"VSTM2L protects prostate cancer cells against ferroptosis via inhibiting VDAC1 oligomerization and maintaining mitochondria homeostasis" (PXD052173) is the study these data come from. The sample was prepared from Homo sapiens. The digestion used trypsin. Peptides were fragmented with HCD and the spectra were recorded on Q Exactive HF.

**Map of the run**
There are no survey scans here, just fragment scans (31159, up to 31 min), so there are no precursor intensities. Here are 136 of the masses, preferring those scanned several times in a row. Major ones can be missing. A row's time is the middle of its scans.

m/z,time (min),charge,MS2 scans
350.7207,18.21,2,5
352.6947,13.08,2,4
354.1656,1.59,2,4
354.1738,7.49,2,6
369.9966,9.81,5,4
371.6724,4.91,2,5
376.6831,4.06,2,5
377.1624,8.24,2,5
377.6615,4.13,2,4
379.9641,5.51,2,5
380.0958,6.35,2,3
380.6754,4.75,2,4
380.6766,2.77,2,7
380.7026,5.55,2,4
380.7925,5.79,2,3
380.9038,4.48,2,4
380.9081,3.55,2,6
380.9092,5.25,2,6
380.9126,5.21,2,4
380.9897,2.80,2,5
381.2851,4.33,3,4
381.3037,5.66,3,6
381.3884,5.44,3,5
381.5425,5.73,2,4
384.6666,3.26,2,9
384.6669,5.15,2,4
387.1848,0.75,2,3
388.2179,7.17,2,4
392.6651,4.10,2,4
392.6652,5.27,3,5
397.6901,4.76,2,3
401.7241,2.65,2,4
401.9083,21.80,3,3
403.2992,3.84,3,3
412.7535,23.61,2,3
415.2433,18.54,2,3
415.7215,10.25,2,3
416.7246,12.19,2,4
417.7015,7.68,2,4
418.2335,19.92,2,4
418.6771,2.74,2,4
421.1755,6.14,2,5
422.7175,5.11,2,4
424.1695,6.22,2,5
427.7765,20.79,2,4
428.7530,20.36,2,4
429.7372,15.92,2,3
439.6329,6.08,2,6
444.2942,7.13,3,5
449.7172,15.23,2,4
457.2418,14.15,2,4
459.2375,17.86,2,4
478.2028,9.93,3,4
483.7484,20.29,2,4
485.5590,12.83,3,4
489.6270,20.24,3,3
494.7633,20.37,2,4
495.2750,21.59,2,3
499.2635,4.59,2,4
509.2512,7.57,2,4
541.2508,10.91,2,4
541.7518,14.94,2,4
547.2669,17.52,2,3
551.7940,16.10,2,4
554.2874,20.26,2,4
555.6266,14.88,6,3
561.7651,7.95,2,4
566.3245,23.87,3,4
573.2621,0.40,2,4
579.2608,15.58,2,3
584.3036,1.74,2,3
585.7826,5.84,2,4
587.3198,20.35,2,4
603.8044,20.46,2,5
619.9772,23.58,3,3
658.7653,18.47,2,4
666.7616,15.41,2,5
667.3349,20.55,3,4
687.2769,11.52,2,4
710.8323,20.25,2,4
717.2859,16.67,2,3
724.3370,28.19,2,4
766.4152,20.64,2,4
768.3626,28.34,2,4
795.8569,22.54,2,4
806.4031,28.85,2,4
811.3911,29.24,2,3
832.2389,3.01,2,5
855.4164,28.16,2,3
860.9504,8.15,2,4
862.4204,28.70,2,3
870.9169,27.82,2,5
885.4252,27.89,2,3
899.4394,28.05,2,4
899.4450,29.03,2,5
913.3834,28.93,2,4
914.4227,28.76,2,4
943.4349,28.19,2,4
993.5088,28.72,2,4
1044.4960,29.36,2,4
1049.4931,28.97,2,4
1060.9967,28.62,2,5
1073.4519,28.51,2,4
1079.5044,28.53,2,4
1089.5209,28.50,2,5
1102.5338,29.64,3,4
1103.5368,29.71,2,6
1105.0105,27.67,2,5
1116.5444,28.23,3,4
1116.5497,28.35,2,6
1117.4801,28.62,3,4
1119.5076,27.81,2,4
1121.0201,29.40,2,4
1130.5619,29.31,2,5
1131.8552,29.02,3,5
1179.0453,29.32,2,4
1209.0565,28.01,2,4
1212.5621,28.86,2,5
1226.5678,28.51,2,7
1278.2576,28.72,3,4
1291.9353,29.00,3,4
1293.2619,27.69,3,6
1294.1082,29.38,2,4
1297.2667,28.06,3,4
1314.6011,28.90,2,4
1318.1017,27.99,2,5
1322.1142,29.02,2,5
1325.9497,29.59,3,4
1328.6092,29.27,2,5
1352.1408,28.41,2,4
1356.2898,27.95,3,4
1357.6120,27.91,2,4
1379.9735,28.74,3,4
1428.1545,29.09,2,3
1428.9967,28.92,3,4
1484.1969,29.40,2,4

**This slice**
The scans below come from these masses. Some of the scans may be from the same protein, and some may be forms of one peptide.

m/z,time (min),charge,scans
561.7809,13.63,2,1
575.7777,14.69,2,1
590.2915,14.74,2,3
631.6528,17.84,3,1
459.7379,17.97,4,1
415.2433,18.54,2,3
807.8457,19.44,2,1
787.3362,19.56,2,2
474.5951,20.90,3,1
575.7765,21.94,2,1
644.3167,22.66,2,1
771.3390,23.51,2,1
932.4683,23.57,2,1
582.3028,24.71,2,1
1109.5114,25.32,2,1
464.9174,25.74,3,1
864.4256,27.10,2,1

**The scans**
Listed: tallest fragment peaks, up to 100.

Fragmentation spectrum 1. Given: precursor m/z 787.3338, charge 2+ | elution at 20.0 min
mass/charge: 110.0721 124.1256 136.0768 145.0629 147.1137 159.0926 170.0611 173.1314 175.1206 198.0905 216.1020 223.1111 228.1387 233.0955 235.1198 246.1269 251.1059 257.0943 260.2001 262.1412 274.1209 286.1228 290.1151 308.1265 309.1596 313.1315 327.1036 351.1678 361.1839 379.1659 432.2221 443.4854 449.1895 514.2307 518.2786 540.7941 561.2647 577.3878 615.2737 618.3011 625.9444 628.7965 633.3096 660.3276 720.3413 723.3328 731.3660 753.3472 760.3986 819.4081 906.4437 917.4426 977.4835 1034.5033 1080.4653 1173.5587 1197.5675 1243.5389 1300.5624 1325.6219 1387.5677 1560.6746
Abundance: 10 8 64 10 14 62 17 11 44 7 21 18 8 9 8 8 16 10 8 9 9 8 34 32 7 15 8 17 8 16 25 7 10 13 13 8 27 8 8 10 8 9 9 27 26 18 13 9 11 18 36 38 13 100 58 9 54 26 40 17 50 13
Fragment ions:
- y1, 175.1206
- y3, 361.1839
- y4, 432.2221
- y5, 561.2647
- y6, 660.3276
- y7, 731.3660
- y9, 917.4426
- y10, 1080.4653
- y11, 1243.5389
- y12, 1300.5624
- y13, 1387.5677
- b2, 274.1209
- b3-H2O, 313.1315
- a2, 246.1269
- int SG, 145.0629
- int SGY-H2O, 290.1151
- int SGY, 308.1265
- int YM(+31.99), 327.1036
- immonium Y, 136.0768
- immonium W, 159.0926
Matches:
#1 WSGYM(+31.99)EGAVEAGER (prob. 0.90)
From: Amine oxidase [flavin-containing] A (MAOA, P21397) (or a close relative)

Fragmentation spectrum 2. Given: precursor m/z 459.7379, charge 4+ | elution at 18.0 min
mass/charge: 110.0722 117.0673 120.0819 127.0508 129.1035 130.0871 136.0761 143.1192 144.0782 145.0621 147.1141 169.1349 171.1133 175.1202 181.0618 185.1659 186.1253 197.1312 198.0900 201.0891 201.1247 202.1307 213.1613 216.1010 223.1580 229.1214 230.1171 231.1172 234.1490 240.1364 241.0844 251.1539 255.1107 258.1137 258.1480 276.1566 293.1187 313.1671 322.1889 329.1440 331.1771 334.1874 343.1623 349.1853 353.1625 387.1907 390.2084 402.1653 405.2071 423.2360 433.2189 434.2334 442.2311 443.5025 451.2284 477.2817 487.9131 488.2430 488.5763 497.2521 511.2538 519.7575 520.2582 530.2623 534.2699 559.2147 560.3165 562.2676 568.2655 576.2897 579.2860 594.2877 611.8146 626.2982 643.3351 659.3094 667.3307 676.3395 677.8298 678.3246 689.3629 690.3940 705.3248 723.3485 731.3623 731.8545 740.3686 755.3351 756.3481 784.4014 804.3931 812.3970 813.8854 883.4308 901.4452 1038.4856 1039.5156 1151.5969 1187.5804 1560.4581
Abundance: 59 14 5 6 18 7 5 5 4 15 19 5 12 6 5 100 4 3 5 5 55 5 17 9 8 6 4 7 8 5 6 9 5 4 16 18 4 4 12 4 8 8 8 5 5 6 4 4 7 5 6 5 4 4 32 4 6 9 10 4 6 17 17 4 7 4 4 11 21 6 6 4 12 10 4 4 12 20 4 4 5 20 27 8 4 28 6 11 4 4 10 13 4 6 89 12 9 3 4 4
Fragment ions:
- y1, 147.1141
- y2, 276.1566
- y4, 568.2655
- y5, 705.3248
- y5++, 353.1625
- y6, 804.3931
- y7, 901.4452
- y7++, 451.2284
- y8++, 519.7575
- y9, 1151.5969
- y10++, 611.8146
- y11++, 676.3395
- y12++, 740.3686
- y14++, 812.3970
- b2, 213.1613
- y1-H2O, 129.1035
- y1-NH3, 130.0871
- y2-H2O, 258.1480
- y3-H2O, 387.1907
- y7-H2O, 883.4308
- y11-H2O++, 667.3307
- y12-H2O++, 731.3623
- y12-NH3++, 731.8545
- a2, 185.1659
- int GS-CO, 117.0673
- int GS-H2O, 127.0508
- int LG-CO, 143.1192
- int GS, 145.0621
- int PV-CO, 169.1349
- int LG, 171.1133
- int PV, 197.1312
- int SQ-H2O, 198.0900
- int EA, 201.0891
- int SQ, 216.1010
- int LH-CO, 223.1580
- int LH, 251.1539
- int ALH, 322.1889
- int HPV, 334.1874
- int GSQE, 402.1653
- int QEAL, 442.2311
- int PVHY, 497.2521
- int HYEE, 559.2147
- int PVHYE, 626.2982
- int PVHYEE, 755.3351
- immonium H, 110.0722
- immonium Y, 136.0761
- y8++ 13C, 520.2582
Matches:
#1 VLGSQEALHPVHYEEK (prob. 0.99)
From: Amine oxidase [flavin-containing] A (MAOA, P21397)

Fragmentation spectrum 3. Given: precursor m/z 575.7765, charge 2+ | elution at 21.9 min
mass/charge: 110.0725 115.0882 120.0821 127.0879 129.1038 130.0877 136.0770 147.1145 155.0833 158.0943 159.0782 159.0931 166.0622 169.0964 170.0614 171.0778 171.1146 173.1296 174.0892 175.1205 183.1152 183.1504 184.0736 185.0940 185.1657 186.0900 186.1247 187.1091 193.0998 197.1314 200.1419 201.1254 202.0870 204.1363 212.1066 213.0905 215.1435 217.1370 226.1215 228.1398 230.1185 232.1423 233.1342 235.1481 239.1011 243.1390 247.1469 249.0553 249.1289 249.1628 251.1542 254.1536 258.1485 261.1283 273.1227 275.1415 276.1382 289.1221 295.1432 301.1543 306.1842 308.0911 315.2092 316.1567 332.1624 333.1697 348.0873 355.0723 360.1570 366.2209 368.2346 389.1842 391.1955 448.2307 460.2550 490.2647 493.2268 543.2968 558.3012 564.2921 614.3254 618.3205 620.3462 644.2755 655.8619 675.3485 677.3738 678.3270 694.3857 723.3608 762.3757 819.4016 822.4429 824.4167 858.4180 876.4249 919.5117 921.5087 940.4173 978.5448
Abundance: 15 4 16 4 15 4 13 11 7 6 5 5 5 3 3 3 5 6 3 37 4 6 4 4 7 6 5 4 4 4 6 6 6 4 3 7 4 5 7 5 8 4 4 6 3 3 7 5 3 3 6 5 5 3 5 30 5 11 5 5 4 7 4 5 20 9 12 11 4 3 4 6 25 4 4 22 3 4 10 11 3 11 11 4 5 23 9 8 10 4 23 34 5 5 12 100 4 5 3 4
Fragment ions:
- y1, 175.1205
- y3, 391.1955
- y4, 490.2647
- y5, 618.3205
- y6, 675.3485
- y7, 762.3757
- y8, 819.4016
- y9, 876.4249
- b2, 275.1415
- b3, 332.1624
- b4, 389.1842
- y1-NH3, 158.0943
- y5-NH3++, 301.1543
- y9-H2O, 858.4180
- b7-NH3, 644.2755
- a2, 247.1469
- int VS-H2O, 169.0964
- int GQ, 186.0900
- int VS, 187.1091
- int SGQ, 273.1227
- immonium F, 120.0821
Matches:
#1 (+27.99)-FVGGSGQVSER (prob. 0.80)
From: Amine oxidase [flavin-containing] A (MAOA, P21397) (or a close relative), if the peptide is right

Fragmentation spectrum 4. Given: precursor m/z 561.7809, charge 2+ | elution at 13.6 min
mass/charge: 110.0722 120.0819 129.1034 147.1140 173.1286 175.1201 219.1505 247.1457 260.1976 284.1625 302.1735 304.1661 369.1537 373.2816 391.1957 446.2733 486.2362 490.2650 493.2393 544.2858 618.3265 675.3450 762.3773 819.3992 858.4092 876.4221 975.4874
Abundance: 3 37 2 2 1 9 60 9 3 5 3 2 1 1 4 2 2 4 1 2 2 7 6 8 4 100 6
Fragment ions:
- y1, 175.1201
- y3, 391.1957
- y4, 490.2650
- y5, 618.3265
- y6, 675.3450
- y7, 762.3773
- y9, 876.4221
- y10, 975.4874
- b2, 247.1457
- b3, 304.1661
- b9, 819.3992
- y9-H2O, 858.4092
- a2, 219.1505
- immonium F, 120.0819
Matches:
#1 FVGGSGQVSER (prob. 0.99)
From: Amine oxidase [flavin-containing] A (MAOA, P21397) (or a close relative)

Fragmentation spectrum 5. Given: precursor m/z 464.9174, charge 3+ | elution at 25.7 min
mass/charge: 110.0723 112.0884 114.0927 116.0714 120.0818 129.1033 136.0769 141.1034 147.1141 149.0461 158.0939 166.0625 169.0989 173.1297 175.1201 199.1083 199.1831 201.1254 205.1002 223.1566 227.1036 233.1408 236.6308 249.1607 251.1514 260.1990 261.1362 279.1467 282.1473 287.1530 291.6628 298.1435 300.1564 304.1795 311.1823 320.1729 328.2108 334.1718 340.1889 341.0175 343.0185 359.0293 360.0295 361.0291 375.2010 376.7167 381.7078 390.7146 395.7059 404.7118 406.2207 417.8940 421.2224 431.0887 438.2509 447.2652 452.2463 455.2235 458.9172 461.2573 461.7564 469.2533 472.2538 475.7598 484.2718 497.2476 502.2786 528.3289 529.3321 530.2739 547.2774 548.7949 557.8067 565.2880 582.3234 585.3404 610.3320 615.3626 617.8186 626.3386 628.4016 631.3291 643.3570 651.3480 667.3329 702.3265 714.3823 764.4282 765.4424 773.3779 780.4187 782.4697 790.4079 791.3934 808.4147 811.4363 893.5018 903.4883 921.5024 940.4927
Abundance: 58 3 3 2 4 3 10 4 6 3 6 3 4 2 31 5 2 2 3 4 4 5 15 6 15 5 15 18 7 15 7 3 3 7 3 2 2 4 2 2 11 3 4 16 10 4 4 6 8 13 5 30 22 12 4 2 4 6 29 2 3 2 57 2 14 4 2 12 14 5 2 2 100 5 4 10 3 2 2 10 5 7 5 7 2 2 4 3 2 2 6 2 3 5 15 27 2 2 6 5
Fragment ions:
- y1, 175.1201
- y3, 375.2010
- y4, 472.2538
- y4++, 236.6308
- y5, 585.3404
- y6, 714.3823
- y7, 811.4363
- y7++, 406.2207
- y8++, 484.2718
- y9++, 557.8067
- y10++, 626.3386
- y10+++, 417.8940
- b2, 279.1467
- b4, 582.3234
- b4++, 291.6628
- b5++, 340.1889
- b6, 808.4147
- b6++, 404.7118
- b7, 921.5024
- b7++, 461.2573
- y1-NH3, 158.0939
- y4-NH3, 455.2235
- y8-NH3++, 475.7598
- y10-NH3++, 617.8186
- b2-H2O, 261.1362
- b4-NH3, 565.2880
- b6-H2O, 790.4079
- b6-NH3, 791.3934
- b6-H2O++, 395.7059
- b7-H2O, 903.4883
- b7-H2O++, 452.2463
- a1, 114.0927
- a2, 251.1514
- a6, 780.4187
- a7, 893.5018
- precursor-H2O+++, 458.9172
- int PA-CO, 141.1034
- int PA, 169.0989
- int PE-CO, 199.1083
- int PE, 227.1036
- int PAE, 298.1435
- int FR, 304.1795
- int FRPE, 530.2739
- immonium H, 110.0723
- immonium R-NH3, 112.0884
- immonium F, 120.0818
- b7++ 13C, 461.7564
Matches:
#1 (+27.99)-IHFRPELPAER (prob. 0.90)
From: Amine oxidase [flavin-containing] A (MAOA, P21397)

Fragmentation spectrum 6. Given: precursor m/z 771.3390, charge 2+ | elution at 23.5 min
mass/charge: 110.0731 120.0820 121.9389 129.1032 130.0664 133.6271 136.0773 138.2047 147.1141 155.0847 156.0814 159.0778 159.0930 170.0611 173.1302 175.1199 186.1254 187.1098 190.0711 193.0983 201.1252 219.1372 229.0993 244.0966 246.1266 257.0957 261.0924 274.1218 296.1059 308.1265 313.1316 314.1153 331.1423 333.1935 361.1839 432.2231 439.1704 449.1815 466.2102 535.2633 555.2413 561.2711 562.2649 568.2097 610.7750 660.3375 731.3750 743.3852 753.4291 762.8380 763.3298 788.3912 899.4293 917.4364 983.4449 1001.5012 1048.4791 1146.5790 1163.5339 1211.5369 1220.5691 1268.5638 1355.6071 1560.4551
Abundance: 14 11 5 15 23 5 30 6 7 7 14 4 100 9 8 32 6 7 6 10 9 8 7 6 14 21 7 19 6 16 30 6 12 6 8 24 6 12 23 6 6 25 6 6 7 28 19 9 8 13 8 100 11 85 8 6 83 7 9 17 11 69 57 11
Against scan 1, the neutral mass is about 31.99 Da lighter. Shared peaks include scan 1's b2, y1, y3, y4, y5, y6, y7 and y9. Moved by the same mass: scan 1's y10 to 1048.4791, y11 to 1211.5369, y12 to 1268.5638, y13 to 1355.6071.
Fragment ions:
- y1, 175.1199
- y3, 361.1839
- y4, 432.2231
- y5, 561.2711
- y6, 660.3375
- y7, 731.3750
- y8, 788.3912
- y9, 917.4364
- y10, 1048.4791
- y11, 1211.5369
- y12, 1268.5638
- y13, 1355.6071
- b2, 274.1218
- b3, 331.1423
- y9-H2O, 899.4293
- b3-H2O, 313.1316
- a2, 246.1266
- precursor-NH3++, 762.8380
- int ME, 261.0924
- int SGY, 308.1265
- int SGYM, 439.1704
- immonium Y, 136.0773
- immonium W, 159.0930
Matches:
#1 WSGYMEGAVEAGER (prob. 0.99)
From: Amine oxidase [flavin-containing] A (MAOA, P21397) (or a close relative)

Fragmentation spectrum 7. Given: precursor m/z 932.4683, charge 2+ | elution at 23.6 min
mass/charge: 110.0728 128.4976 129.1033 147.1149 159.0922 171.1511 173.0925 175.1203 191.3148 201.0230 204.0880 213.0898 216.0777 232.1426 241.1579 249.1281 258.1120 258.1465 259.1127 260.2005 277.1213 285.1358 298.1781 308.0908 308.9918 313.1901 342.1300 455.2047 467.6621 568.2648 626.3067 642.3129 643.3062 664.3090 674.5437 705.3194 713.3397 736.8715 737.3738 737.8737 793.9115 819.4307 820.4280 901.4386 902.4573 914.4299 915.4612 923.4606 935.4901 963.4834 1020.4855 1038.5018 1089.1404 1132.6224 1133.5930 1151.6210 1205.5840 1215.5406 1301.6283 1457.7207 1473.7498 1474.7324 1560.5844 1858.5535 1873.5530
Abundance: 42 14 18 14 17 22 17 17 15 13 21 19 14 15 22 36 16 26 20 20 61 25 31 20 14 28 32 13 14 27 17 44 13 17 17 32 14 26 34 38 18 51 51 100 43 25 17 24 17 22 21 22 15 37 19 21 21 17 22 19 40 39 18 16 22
Compared with scan 2, the neutral mass is about 28.00 Da heavier. Recurring here: scan 2's y1, y4, y5 and y7. Shifted by that mass: that scan's b2 to 241.1579.
Fragment ions:
- y1, 147.1149
- y4, 568.2648
- y5, 705.3194
- y7, 901.4386
- y8, 1038.5018
- b2, 241.1579
- b3, 298.1781
- b6, 642.3129
- b7, 713.3397
- b9, 963.4834
- y1-H2O, 129.1033
- y2-H2O, 258.1465
- y8-H2O, 1020.4855
- y9-H2O, 1133.5930
- y10-NH3, 1205.5840
- precursor-H2O++, 923.4606
- immonium H, 110.0728
Matches:
#1 (+27.99)-VLGSQEALHPVHYEEK (prob. 0.90)
From: Amine oxidase [flavin-containing] A (MAOA, P21397)

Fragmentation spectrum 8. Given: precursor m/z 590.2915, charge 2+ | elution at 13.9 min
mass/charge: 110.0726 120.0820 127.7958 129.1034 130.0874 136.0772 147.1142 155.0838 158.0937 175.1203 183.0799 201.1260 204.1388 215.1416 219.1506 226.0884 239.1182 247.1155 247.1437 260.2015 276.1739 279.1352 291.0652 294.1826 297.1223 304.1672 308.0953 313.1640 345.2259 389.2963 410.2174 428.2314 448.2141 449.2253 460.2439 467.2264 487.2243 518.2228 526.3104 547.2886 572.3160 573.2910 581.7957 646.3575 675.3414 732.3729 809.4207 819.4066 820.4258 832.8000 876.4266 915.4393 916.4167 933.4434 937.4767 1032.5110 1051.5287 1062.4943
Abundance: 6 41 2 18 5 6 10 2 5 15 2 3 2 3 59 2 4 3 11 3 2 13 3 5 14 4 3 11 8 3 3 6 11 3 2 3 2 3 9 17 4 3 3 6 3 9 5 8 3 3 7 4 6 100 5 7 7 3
Against scan 4, the neutral mass is about 57.02 Da heavier. Recurring here: scan 4's b2, b3, b9 and y1. Shifted by that mass: scan 4's y4 to 547.2886, y5 to 675.3414, y9 to 933.4434, y10 to 1032.5110.
Fragment ions:
- y1, 175.1203
- y4, 547.2886
- y5, 675.3414
- y8, 876.4266
- y9, 933.4434
- y9++, 467.2264
- y10, 1032.5110
- b2, 247.1437
- b3, 304.1672
- b8, 732.3729
- b9, 819.4066
- y1-NH3, 158.0937
- y9-H2O, 915.4393
- y9-NH3, 916.4167
- a2, 219.1506
- a3, 276.1739
- immonium F, 120.0820
Matches:
#1 FVGGSGQVSE(+57.02)R (prob. 0.75)
From: Amine oxidase [flavin-containing] A (MAOA, P21397) (or a close relative), if the peptide is right

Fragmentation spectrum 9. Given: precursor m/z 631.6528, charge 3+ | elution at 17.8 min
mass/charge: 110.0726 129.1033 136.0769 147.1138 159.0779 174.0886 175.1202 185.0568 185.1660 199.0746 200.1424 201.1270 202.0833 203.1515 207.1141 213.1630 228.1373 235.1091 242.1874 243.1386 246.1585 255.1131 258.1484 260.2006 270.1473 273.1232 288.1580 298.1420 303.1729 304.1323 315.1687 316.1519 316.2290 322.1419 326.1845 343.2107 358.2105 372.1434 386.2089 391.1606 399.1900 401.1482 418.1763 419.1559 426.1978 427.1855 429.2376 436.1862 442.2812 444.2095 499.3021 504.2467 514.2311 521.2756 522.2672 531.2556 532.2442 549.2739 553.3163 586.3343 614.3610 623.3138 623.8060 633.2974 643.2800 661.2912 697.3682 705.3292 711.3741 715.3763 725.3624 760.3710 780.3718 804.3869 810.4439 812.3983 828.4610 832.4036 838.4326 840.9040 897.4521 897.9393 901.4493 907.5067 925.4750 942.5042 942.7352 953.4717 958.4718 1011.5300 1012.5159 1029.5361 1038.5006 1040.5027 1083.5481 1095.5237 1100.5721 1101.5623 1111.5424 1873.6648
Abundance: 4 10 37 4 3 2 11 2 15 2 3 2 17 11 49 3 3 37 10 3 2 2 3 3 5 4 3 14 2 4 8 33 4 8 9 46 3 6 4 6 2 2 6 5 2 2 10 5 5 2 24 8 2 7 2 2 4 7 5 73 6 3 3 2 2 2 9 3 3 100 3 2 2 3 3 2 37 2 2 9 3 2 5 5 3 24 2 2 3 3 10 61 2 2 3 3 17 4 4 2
Fragment ions:
- y1, 147.1138
- y5, 705.3292
- y6, 804.3869
- y7, 901.4493
- y8, 1038.5006
- y13++, 812.3983
- y14++, 840.9040
- y15++, 897.4521
- b2, 213.1630
- y1-H2O, 129.1033
- y2-H2O, 258.1484
- y12-NH3++, 760.3710
- y14-NH3++, 832.4036
- b7-NH3, 725.3624
- b8-NH3, 838.4326
- a2, 185.1660
- a3, 242.1874
- immonium H, 110.0726
- immonium Y, 136.0769
Matches:
#1 VLGSQE(+57.02)ALHPVHYEEK (prob. 0.25)
#2 VLGSQEALH(+57.02)PVHYEEK (prob. 0.10)
Same sequence; the site is what is uncertain.
From: Amine oxidase [flavin-containing] A (MAOA, P21397), if the peptide is right

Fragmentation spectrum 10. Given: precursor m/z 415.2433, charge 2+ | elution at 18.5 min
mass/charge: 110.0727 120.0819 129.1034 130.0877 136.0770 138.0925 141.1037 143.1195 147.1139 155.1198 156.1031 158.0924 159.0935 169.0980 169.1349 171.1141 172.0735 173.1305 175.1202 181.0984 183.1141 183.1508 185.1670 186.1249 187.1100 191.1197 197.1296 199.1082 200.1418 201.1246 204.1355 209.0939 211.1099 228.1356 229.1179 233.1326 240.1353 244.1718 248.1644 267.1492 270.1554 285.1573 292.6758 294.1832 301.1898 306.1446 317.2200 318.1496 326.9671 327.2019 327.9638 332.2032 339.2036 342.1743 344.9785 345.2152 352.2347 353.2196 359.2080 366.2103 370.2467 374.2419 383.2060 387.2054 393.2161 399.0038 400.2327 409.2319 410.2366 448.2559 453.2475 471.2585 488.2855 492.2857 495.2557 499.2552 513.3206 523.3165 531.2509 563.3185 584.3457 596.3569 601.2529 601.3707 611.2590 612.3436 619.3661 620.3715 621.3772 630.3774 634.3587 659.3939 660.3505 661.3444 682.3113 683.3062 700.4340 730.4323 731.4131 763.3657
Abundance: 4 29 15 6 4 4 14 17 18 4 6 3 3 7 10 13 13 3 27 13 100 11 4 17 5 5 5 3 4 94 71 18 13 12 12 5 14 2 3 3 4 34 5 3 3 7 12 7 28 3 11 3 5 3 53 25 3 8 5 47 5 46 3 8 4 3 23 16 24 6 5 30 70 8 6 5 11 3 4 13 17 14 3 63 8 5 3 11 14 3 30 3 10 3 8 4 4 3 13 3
Fragment ions:
- y1, 147.1139
- y2, 204.1355
- y3, 317.2200
- y4, 374.2419
- y5, 488.2855
- y6, 601.3707
- y6++, 301.1898
- y7, 700.4340
- b2, 229.1179
- y1-H2O, 129.1034
- y1-NH3, 130.0877
- y2-H2O, 186.1249
- y2-NH3, 187.1100
- y5-NH3, 471.2585
- y6-NH3, 584.3457
- y6-NH3++, 292.6758
- b2-H2O, 211.1099
- b5-H2O, 495.2557
- a2, 201.1246
- int GLG, 228.1356
- int LNG, 285.1573
- int VLN, 327.2019
Matches:
#1 EVLNGLGK (prob. 0.99)
From: Amine oxidase [flavin-containing] A (MAOA, P21397)
Probably mixed in: VPAAFPTK (2+), giving b2 197.1296, b4 339.2036, y3 345.2152, y4 492.2857, y5 563.3185, y6 634.3587, y7 731.4131

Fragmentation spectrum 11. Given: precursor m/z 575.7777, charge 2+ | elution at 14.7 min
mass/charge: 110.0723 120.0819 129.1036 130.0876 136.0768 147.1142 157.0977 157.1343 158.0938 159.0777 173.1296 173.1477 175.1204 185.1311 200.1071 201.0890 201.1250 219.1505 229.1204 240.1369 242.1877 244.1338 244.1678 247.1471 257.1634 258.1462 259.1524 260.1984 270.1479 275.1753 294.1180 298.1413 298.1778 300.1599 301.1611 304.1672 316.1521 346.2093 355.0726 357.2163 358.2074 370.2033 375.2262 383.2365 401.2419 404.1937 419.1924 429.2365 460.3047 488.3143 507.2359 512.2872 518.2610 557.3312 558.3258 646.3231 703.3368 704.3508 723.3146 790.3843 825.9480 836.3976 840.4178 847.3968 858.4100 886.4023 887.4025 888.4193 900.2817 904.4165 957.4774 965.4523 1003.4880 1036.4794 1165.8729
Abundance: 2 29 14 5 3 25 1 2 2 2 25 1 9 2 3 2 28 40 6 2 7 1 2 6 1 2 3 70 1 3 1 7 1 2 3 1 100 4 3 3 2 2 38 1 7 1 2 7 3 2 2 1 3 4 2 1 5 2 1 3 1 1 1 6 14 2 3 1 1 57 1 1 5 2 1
Relative to scan 4, this peptide measures about 27.99 Da heavier. Recurring here: that scan's b2, b3 and y1. Shifted by that mass: scan 4's b9 to 847.3968, y3 to 419.1924, y4 to 518.2610, y5 to 646.3231, y6 to 703.3368.
Fragment ions:
- y1, 175.1204
- y3, 419.1924
- y4, 518.2610
- y5, 646.3231
- y6, 703.3368
- y7, 790.3843
- y9, 904.4165
- y10, 1003.4880
- b2, 247.1471
- b3, 304.1672
- b9, 847.3968
- y1-NH3, 158.0938
- y9-H2O, 886.4023
- y9-NH3, 887.4025
- a2, 219.1505
- immonium F, 120.0819
Matches:
#1 FVGGSGQVS(+27.99)ER (prob. 0.85)
From: Amine oxidase [flavin-containing] A (MAOA, P21397) (or a close relative)

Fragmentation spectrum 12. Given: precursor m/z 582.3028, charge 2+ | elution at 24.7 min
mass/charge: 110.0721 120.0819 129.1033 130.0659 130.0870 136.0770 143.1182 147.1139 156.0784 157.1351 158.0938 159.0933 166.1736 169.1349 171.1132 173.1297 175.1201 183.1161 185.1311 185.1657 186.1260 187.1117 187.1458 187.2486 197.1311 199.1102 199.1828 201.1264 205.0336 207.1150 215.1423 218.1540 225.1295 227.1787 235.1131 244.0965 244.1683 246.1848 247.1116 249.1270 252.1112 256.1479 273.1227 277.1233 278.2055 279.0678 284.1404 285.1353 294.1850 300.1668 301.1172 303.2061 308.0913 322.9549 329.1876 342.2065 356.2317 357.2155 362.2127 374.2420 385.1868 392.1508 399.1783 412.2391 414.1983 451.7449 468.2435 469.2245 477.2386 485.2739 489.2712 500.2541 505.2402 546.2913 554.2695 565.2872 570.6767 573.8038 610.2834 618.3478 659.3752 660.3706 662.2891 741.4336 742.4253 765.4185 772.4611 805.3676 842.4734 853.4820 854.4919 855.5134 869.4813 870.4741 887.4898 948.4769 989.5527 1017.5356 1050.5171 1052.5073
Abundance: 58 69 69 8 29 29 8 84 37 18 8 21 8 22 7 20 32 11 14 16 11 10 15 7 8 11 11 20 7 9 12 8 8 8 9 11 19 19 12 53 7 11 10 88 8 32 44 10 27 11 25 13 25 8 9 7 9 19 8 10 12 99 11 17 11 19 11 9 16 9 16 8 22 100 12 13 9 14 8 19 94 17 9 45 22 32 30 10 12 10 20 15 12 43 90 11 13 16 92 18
Fragment ions:
- y1, 147.1139
- y2, 246.1848
- y3, 374.2420
- y4, 489.2712
- y5, 546.2913
- y6, 659.3752
- y7, 772.4611
- y8, 887.4898
- y9, 1050.5171
- b2, 277.1233
- b3, 392.1508
- b4, 505.2402
- y1-H2O, 129.1033
- y1-NH3, 130.0870
- y3-H2O, 356.2317
- y3-NH3, 357.2155
- y8-H2O, 869.4813
- a2, 249.1270
- a4, 477.2386
- int GDQ, 301.1172
- int DLL, 342.2065
- int LGDQ, 414.1983
Matches:
#1 IM(+31.99)DLLGDQVK (prob. 0.90)
From: Amine oxidase [flavin-containing] A (MAOA, P21397)

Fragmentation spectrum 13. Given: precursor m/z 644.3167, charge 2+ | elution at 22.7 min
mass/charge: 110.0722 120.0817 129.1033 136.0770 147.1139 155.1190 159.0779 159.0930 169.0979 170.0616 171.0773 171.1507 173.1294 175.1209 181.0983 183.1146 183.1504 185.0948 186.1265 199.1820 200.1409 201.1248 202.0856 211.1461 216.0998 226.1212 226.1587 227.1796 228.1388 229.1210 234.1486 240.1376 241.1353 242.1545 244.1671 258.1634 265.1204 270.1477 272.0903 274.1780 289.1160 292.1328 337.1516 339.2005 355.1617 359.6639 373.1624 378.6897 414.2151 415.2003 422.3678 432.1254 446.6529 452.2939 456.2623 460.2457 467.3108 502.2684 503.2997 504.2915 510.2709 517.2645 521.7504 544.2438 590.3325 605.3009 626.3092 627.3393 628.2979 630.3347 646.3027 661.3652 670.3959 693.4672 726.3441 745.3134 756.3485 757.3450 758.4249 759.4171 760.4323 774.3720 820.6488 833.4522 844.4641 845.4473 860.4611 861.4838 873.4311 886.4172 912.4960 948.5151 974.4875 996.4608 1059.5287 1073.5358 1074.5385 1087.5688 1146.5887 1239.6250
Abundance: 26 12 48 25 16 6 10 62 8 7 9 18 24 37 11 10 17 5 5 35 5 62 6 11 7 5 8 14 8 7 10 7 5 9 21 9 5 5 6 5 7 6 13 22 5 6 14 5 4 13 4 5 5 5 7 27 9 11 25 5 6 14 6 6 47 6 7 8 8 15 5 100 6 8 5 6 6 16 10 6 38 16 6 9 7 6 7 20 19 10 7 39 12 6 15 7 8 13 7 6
Fragment ions:
- y1, 147.1139
- y2, 234.1486
- y4, 460.2457
- y5, 646.3027
- y6, 774.3720
- y7, 873.4311
- y8, 1059.5287
- b2, 229.1210
- b3, 415.2003
- y1-H2O, 129.1033
- y5-H2O, 628.2979
- y6-H2O, 756.3485
- y6-NH3, 757.3450
- y6-H2O++, 378.6897
- y8-NH3++, 521.7504
- a2, 201.1248
- int WVQ, 414.2151
- immonium W, 159.0930
Matches:
#1 DIWVQE(+57.02)PESK (prob. 0.45)
#2 DIWVQEPE(+57.02)SK (prob. 0.30)
Same sequence; the site is what is uncertain.
From: Amine oxidase [flavin-containing] A (MAOA, P21397), if the peptide is right

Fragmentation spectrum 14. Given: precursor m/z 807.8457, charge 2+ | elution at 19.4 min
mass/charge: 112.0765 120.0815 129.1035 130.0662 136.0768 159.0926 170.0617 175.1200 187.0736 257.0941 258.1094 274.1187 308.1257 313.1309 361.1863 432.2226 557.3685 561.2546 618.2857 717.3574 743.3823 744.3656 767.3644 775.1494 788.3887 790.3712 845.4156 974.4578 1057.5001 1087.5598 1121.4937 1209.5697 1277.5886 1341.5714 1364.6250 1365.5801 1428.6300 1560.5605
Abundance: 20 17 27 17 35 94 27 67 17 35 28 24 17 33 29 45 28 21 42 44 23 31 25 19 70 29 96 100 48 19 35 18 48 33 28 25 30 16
Against scan 6, the neutral mass is about 73.01 Da heavier. The peaks in common include that scan's b2, y1, y3 and y4. Moved by the same mass: scan 6's y10 to 1121.4937, y12 to 1341.5714, y13 to 1428.6300.
Fragment ions:
- y1, 175.1200
- y3, 361.1863
- y4, 432.2226
- y5, 618.2857
- y6, 717.3574
- y7, 788.3887
- y8, 845.4156
- y9, 974.4578
- y10, 1121.4937
- y10++, 561.2546
- y12, 1341.5714
- y13, 1428.6300
- b2, 274.1187
- y10-CH4SO, 1057.5001
- y12-CH4SO, 1277.5886
- b3-H2O, 313.1309
- int EG, 187.0736
- int E(+57.02)A, 258.1094
- int SGY, 308.1257
- immonium Y, 136.0768
- immonium W, 159.0926
Matches:
#1 WSGYM(+15.99)EGAVE(+57.02)AGER (prob. 0.75)
From: Amine oxidase [flavin-containing] A (MAOA, P21397) (or a close relative), if the peptide is right

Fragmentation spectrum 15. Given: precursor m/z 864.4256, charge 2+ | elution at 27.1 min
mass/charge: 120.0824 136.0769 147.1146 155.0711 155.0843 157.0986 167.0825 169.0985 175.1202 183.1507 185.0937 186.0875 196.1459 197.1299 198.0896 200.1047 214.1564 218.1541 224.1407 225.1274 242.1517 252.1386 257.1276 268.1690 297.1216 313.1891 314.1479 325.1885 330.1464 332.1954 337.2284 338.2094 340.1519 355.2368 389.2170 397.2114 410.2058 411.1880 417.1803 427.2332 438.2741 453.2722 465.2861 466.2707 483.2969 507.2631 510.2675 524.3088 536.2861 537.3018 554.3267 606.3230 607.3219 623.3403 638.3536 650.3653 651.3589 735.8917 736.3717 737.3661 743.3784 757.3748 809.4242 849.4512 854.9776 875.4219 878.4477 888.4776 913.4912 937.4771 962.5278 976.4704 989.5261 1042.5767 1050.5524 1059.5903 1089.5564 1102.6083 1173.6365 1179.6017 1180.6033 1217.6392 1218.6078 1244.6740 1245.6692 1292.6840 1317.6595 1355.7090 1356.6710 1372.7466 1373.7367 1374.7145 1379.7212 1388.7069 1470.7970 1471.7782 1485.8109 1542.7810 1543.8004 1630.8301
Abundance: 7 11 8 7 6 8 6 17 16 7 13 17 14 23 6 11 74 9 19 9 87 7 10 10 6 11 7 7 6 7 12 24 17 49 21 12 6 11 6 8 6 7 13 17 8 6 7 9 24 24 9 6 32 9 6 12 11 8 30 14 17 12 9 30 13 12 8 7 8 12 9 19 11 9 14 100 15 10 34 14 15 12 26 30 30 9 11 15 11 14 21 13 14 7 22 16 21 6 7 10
Fragment ions:
- y1, 175.1202
- y6, 875.4219
- y7, 976.4704
- y8, 1089.5564
- y9, 1218.6078
- y10, 1317.6595
- y11, 1388.7069
- y12++, 743.3784
- b3, 340.1519
- b4, 411.1880
- immonium F, 120.0824
Matches:
#1 (+27.99)-DVPAVEITHTFWER (prob. 0.35)
From: Amine oxidase [flavin-containing] A (MAOA, P21397), if the peptide is right

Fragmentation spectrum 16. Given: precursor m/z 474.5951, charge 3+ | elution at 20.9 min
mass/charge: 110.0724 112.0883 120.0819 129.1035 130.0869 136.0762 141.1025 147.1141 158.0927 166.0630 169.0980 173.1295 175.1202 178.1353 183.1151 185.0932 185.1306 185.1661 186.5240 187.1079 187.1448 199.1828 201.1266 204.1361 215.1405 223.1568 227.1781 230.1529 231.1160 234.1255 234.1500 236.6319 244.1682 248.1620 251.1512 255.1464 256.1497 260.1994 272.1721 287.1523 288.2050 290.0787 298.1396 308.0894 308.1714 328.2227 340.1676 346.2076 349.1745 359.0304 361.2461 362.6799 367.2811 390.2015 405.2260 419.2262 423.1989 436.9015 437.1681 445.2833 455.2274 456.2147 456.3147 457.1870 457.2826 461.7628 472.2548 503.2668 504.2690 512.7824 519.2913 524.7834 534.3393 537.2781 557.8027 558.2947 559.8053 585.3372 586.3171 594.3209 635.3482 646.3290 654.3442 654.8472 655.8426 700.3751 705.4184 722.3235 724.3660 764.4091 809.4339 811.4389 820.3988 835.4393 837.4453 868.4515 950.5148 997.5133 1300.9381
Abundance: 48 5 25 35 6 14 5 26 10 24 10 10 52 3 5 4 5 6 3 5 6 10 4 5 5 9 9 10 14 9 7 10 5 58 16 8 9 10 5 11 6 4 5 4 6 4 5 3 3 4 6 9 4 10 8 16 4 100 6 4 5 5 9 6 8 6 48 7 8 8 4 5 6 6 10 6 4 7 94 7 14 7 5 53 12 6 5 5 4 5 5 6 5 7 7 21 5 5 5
Against scan 5, this peptide measures about 29.03 Da heavier. The peaks in common include scan 5's y1, y4, y4++ and y5. Shifted by that mass, divided by the ion's charge: scan 5's b6 to 837.4453, b6++ to 419.2262, b7 to 950.5148.
Fragment ions:
- y1, 175.1202
- y4, 472.2548
- y4++, 236.6319
- y5, 585.3372
- y7, 868.4515
- y8++, 512.7824
- y9++, 586.3171
- y10++, 654.8472
- y10+++, 436.9015
- b2, 251.1512
- b6, 837.4453
- b6++, 419.2262
- b7, 950.5148
- b9++, 559.8053
- y1-NH3, 158.0927
- y4-NH3, 455.2274
- y8-NH3++, 504.2690
- y10-NH3++, 646.3290
- b6-NH3, 820.3988
- a2, 223.1568
- int PAE, 298.1396
- immonium H, 110.0724
- immonium R-NH3, 112.0883
- immonium F, 120.0819
Matches:
#1 IHFRPE(+57.02)LPAER (prob. 0.70)
From: Amine oxidase [flavin-containing] A (MAOA, P21397), if the peptide is right

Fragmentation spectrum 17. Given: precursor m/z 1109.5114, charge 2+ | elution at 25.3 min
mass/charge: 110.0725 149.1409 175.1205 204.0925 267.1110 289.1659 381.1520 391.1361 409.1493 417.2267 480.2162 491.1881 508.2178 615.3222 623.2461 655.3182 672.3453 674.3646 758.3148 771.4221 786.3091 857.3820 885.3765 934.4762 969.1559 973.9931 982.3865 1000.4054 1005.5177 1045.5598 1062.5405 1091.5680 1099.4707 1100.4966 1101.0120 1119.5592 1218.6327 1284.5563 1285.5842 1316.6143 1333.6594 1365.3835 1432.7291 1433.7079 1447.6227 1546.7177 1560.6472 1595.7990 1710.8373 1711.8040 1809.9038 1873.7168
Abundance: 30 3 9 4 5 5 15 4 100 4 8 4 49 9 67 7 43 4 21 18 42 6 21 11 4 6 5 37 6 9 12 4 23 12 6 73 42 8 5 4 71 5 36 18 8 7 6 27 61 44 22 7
Fragment ions:
- y1, 175.1205
- y2, 289.1659
- y3, 417.2267
- y5, 615.3222
- y6, 672.3453
- y7, 771.4221
- y8, 934.4762
- y9, 1005.5177
- y10, 1062.5405
- y11, 1119.5592
- y12, 1218.6327
- y13, 1333.6594
- y14, 1432.7291
- y15, 1595.7990
- y16, 1710.8373
- y17, 1809.9038
- b3, 409.1493
- b4, 508.2178
- b5, 623.2461
- b6, 786.3091
- b7, 885.3765
- b8, 1000.4054
- b9, 1099.4707
- b12, 1284.5563
- b13, 1447.6227
- y6-NH3, 655.3182
- y13-NH3, 1316.6143
- b3-H2O, 391.1361
- b4-NH3, 491.1881
- b8-H2O, 982.3865
- a3, 381.1520
- a6, 758.3148
- a7, 857.3820
- precursor-NH3++, 1101.0120
- int EH, 267.1110
- immonium H, 110.0725
Matches:
#1 (+27.99)-NEHVDYVDVGGAYVGPTQNR (prob. 0.90)
From: Amine oxidase [flavin-containing] A (MAOA, P21397)

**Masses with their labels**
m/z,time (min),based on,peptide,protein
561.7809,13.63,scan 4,FVGGSGQVSER,MAOA (or a close relative)
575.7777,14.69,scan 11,FVGGSGQVS(+27.99)ER,MAOA (or a close relative)
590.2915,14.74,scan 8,FVGGSGQVSE(+57.02)R (uncertain),"MAOA (or a close relative), if the peptide is right"
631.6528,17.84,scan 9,VLGSQE(+57.02)ALHPVHYEEK (only a guess),"MAOA, if the peptide is right"
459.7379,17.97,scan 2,VLGSQEALHPVHYEEK,MAOA
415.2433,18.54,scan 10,EVLNGLGK,MAOA
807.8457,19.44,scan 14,WSGYM(+15.99)EGAVE(+57.02)AGER (uncertain),"MAOA (or a close relative), if the peptide is right"
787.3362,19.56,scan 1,WSGYM(+31.99)EGAVEAGER,MAOA (or a close relative)
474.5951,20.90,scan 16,IHFRPE(+57.02)LPAER (uncertain),"MAOA, if the peptide is right"
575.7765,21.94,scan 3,(+27.99)-FVGGSGQVSER (uncertain),"MAOA (or a close relative), if the peptide is right"
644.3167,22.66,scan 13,DIWVQE(+57.02)PESK (only a guess),"MAOA, if the peptide is right"
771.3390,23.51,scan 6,WSGYMEGAVEAGER,MAOA (or a close relative)
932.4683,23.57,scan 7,(+27.99)-VLGSQEALHPVHYEEK,MAOA
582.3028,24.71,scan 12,IM(+31.99)DLLGDQVK,MAOA
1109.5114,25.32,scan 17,(+27.99)-NEHVDYVDVGGAYVGPTQNR,MAOA
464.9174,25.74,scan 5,(+27.99)-IHFRPELPAER,MAOA
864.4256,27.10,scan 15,(+27.99)-DVPAVEITHTFWER (only a guess),"MAOA, if the peptide is right"

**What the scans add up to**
- Scans 1, 2, 4, 5, 6, 7, 10, 11, 12 and 17: 7 peptides of Amine oxidase [flavin-containing] A (MAOA, P21397). These scans cover residues 57-76, 219-239, 281-291, 380-395, 441-454 and 458-465 of its 527 residues. 2 of the peptides could also come from a close relative. Scans 3, 8, 9, 13, 14, 15 and 16 may belong here too.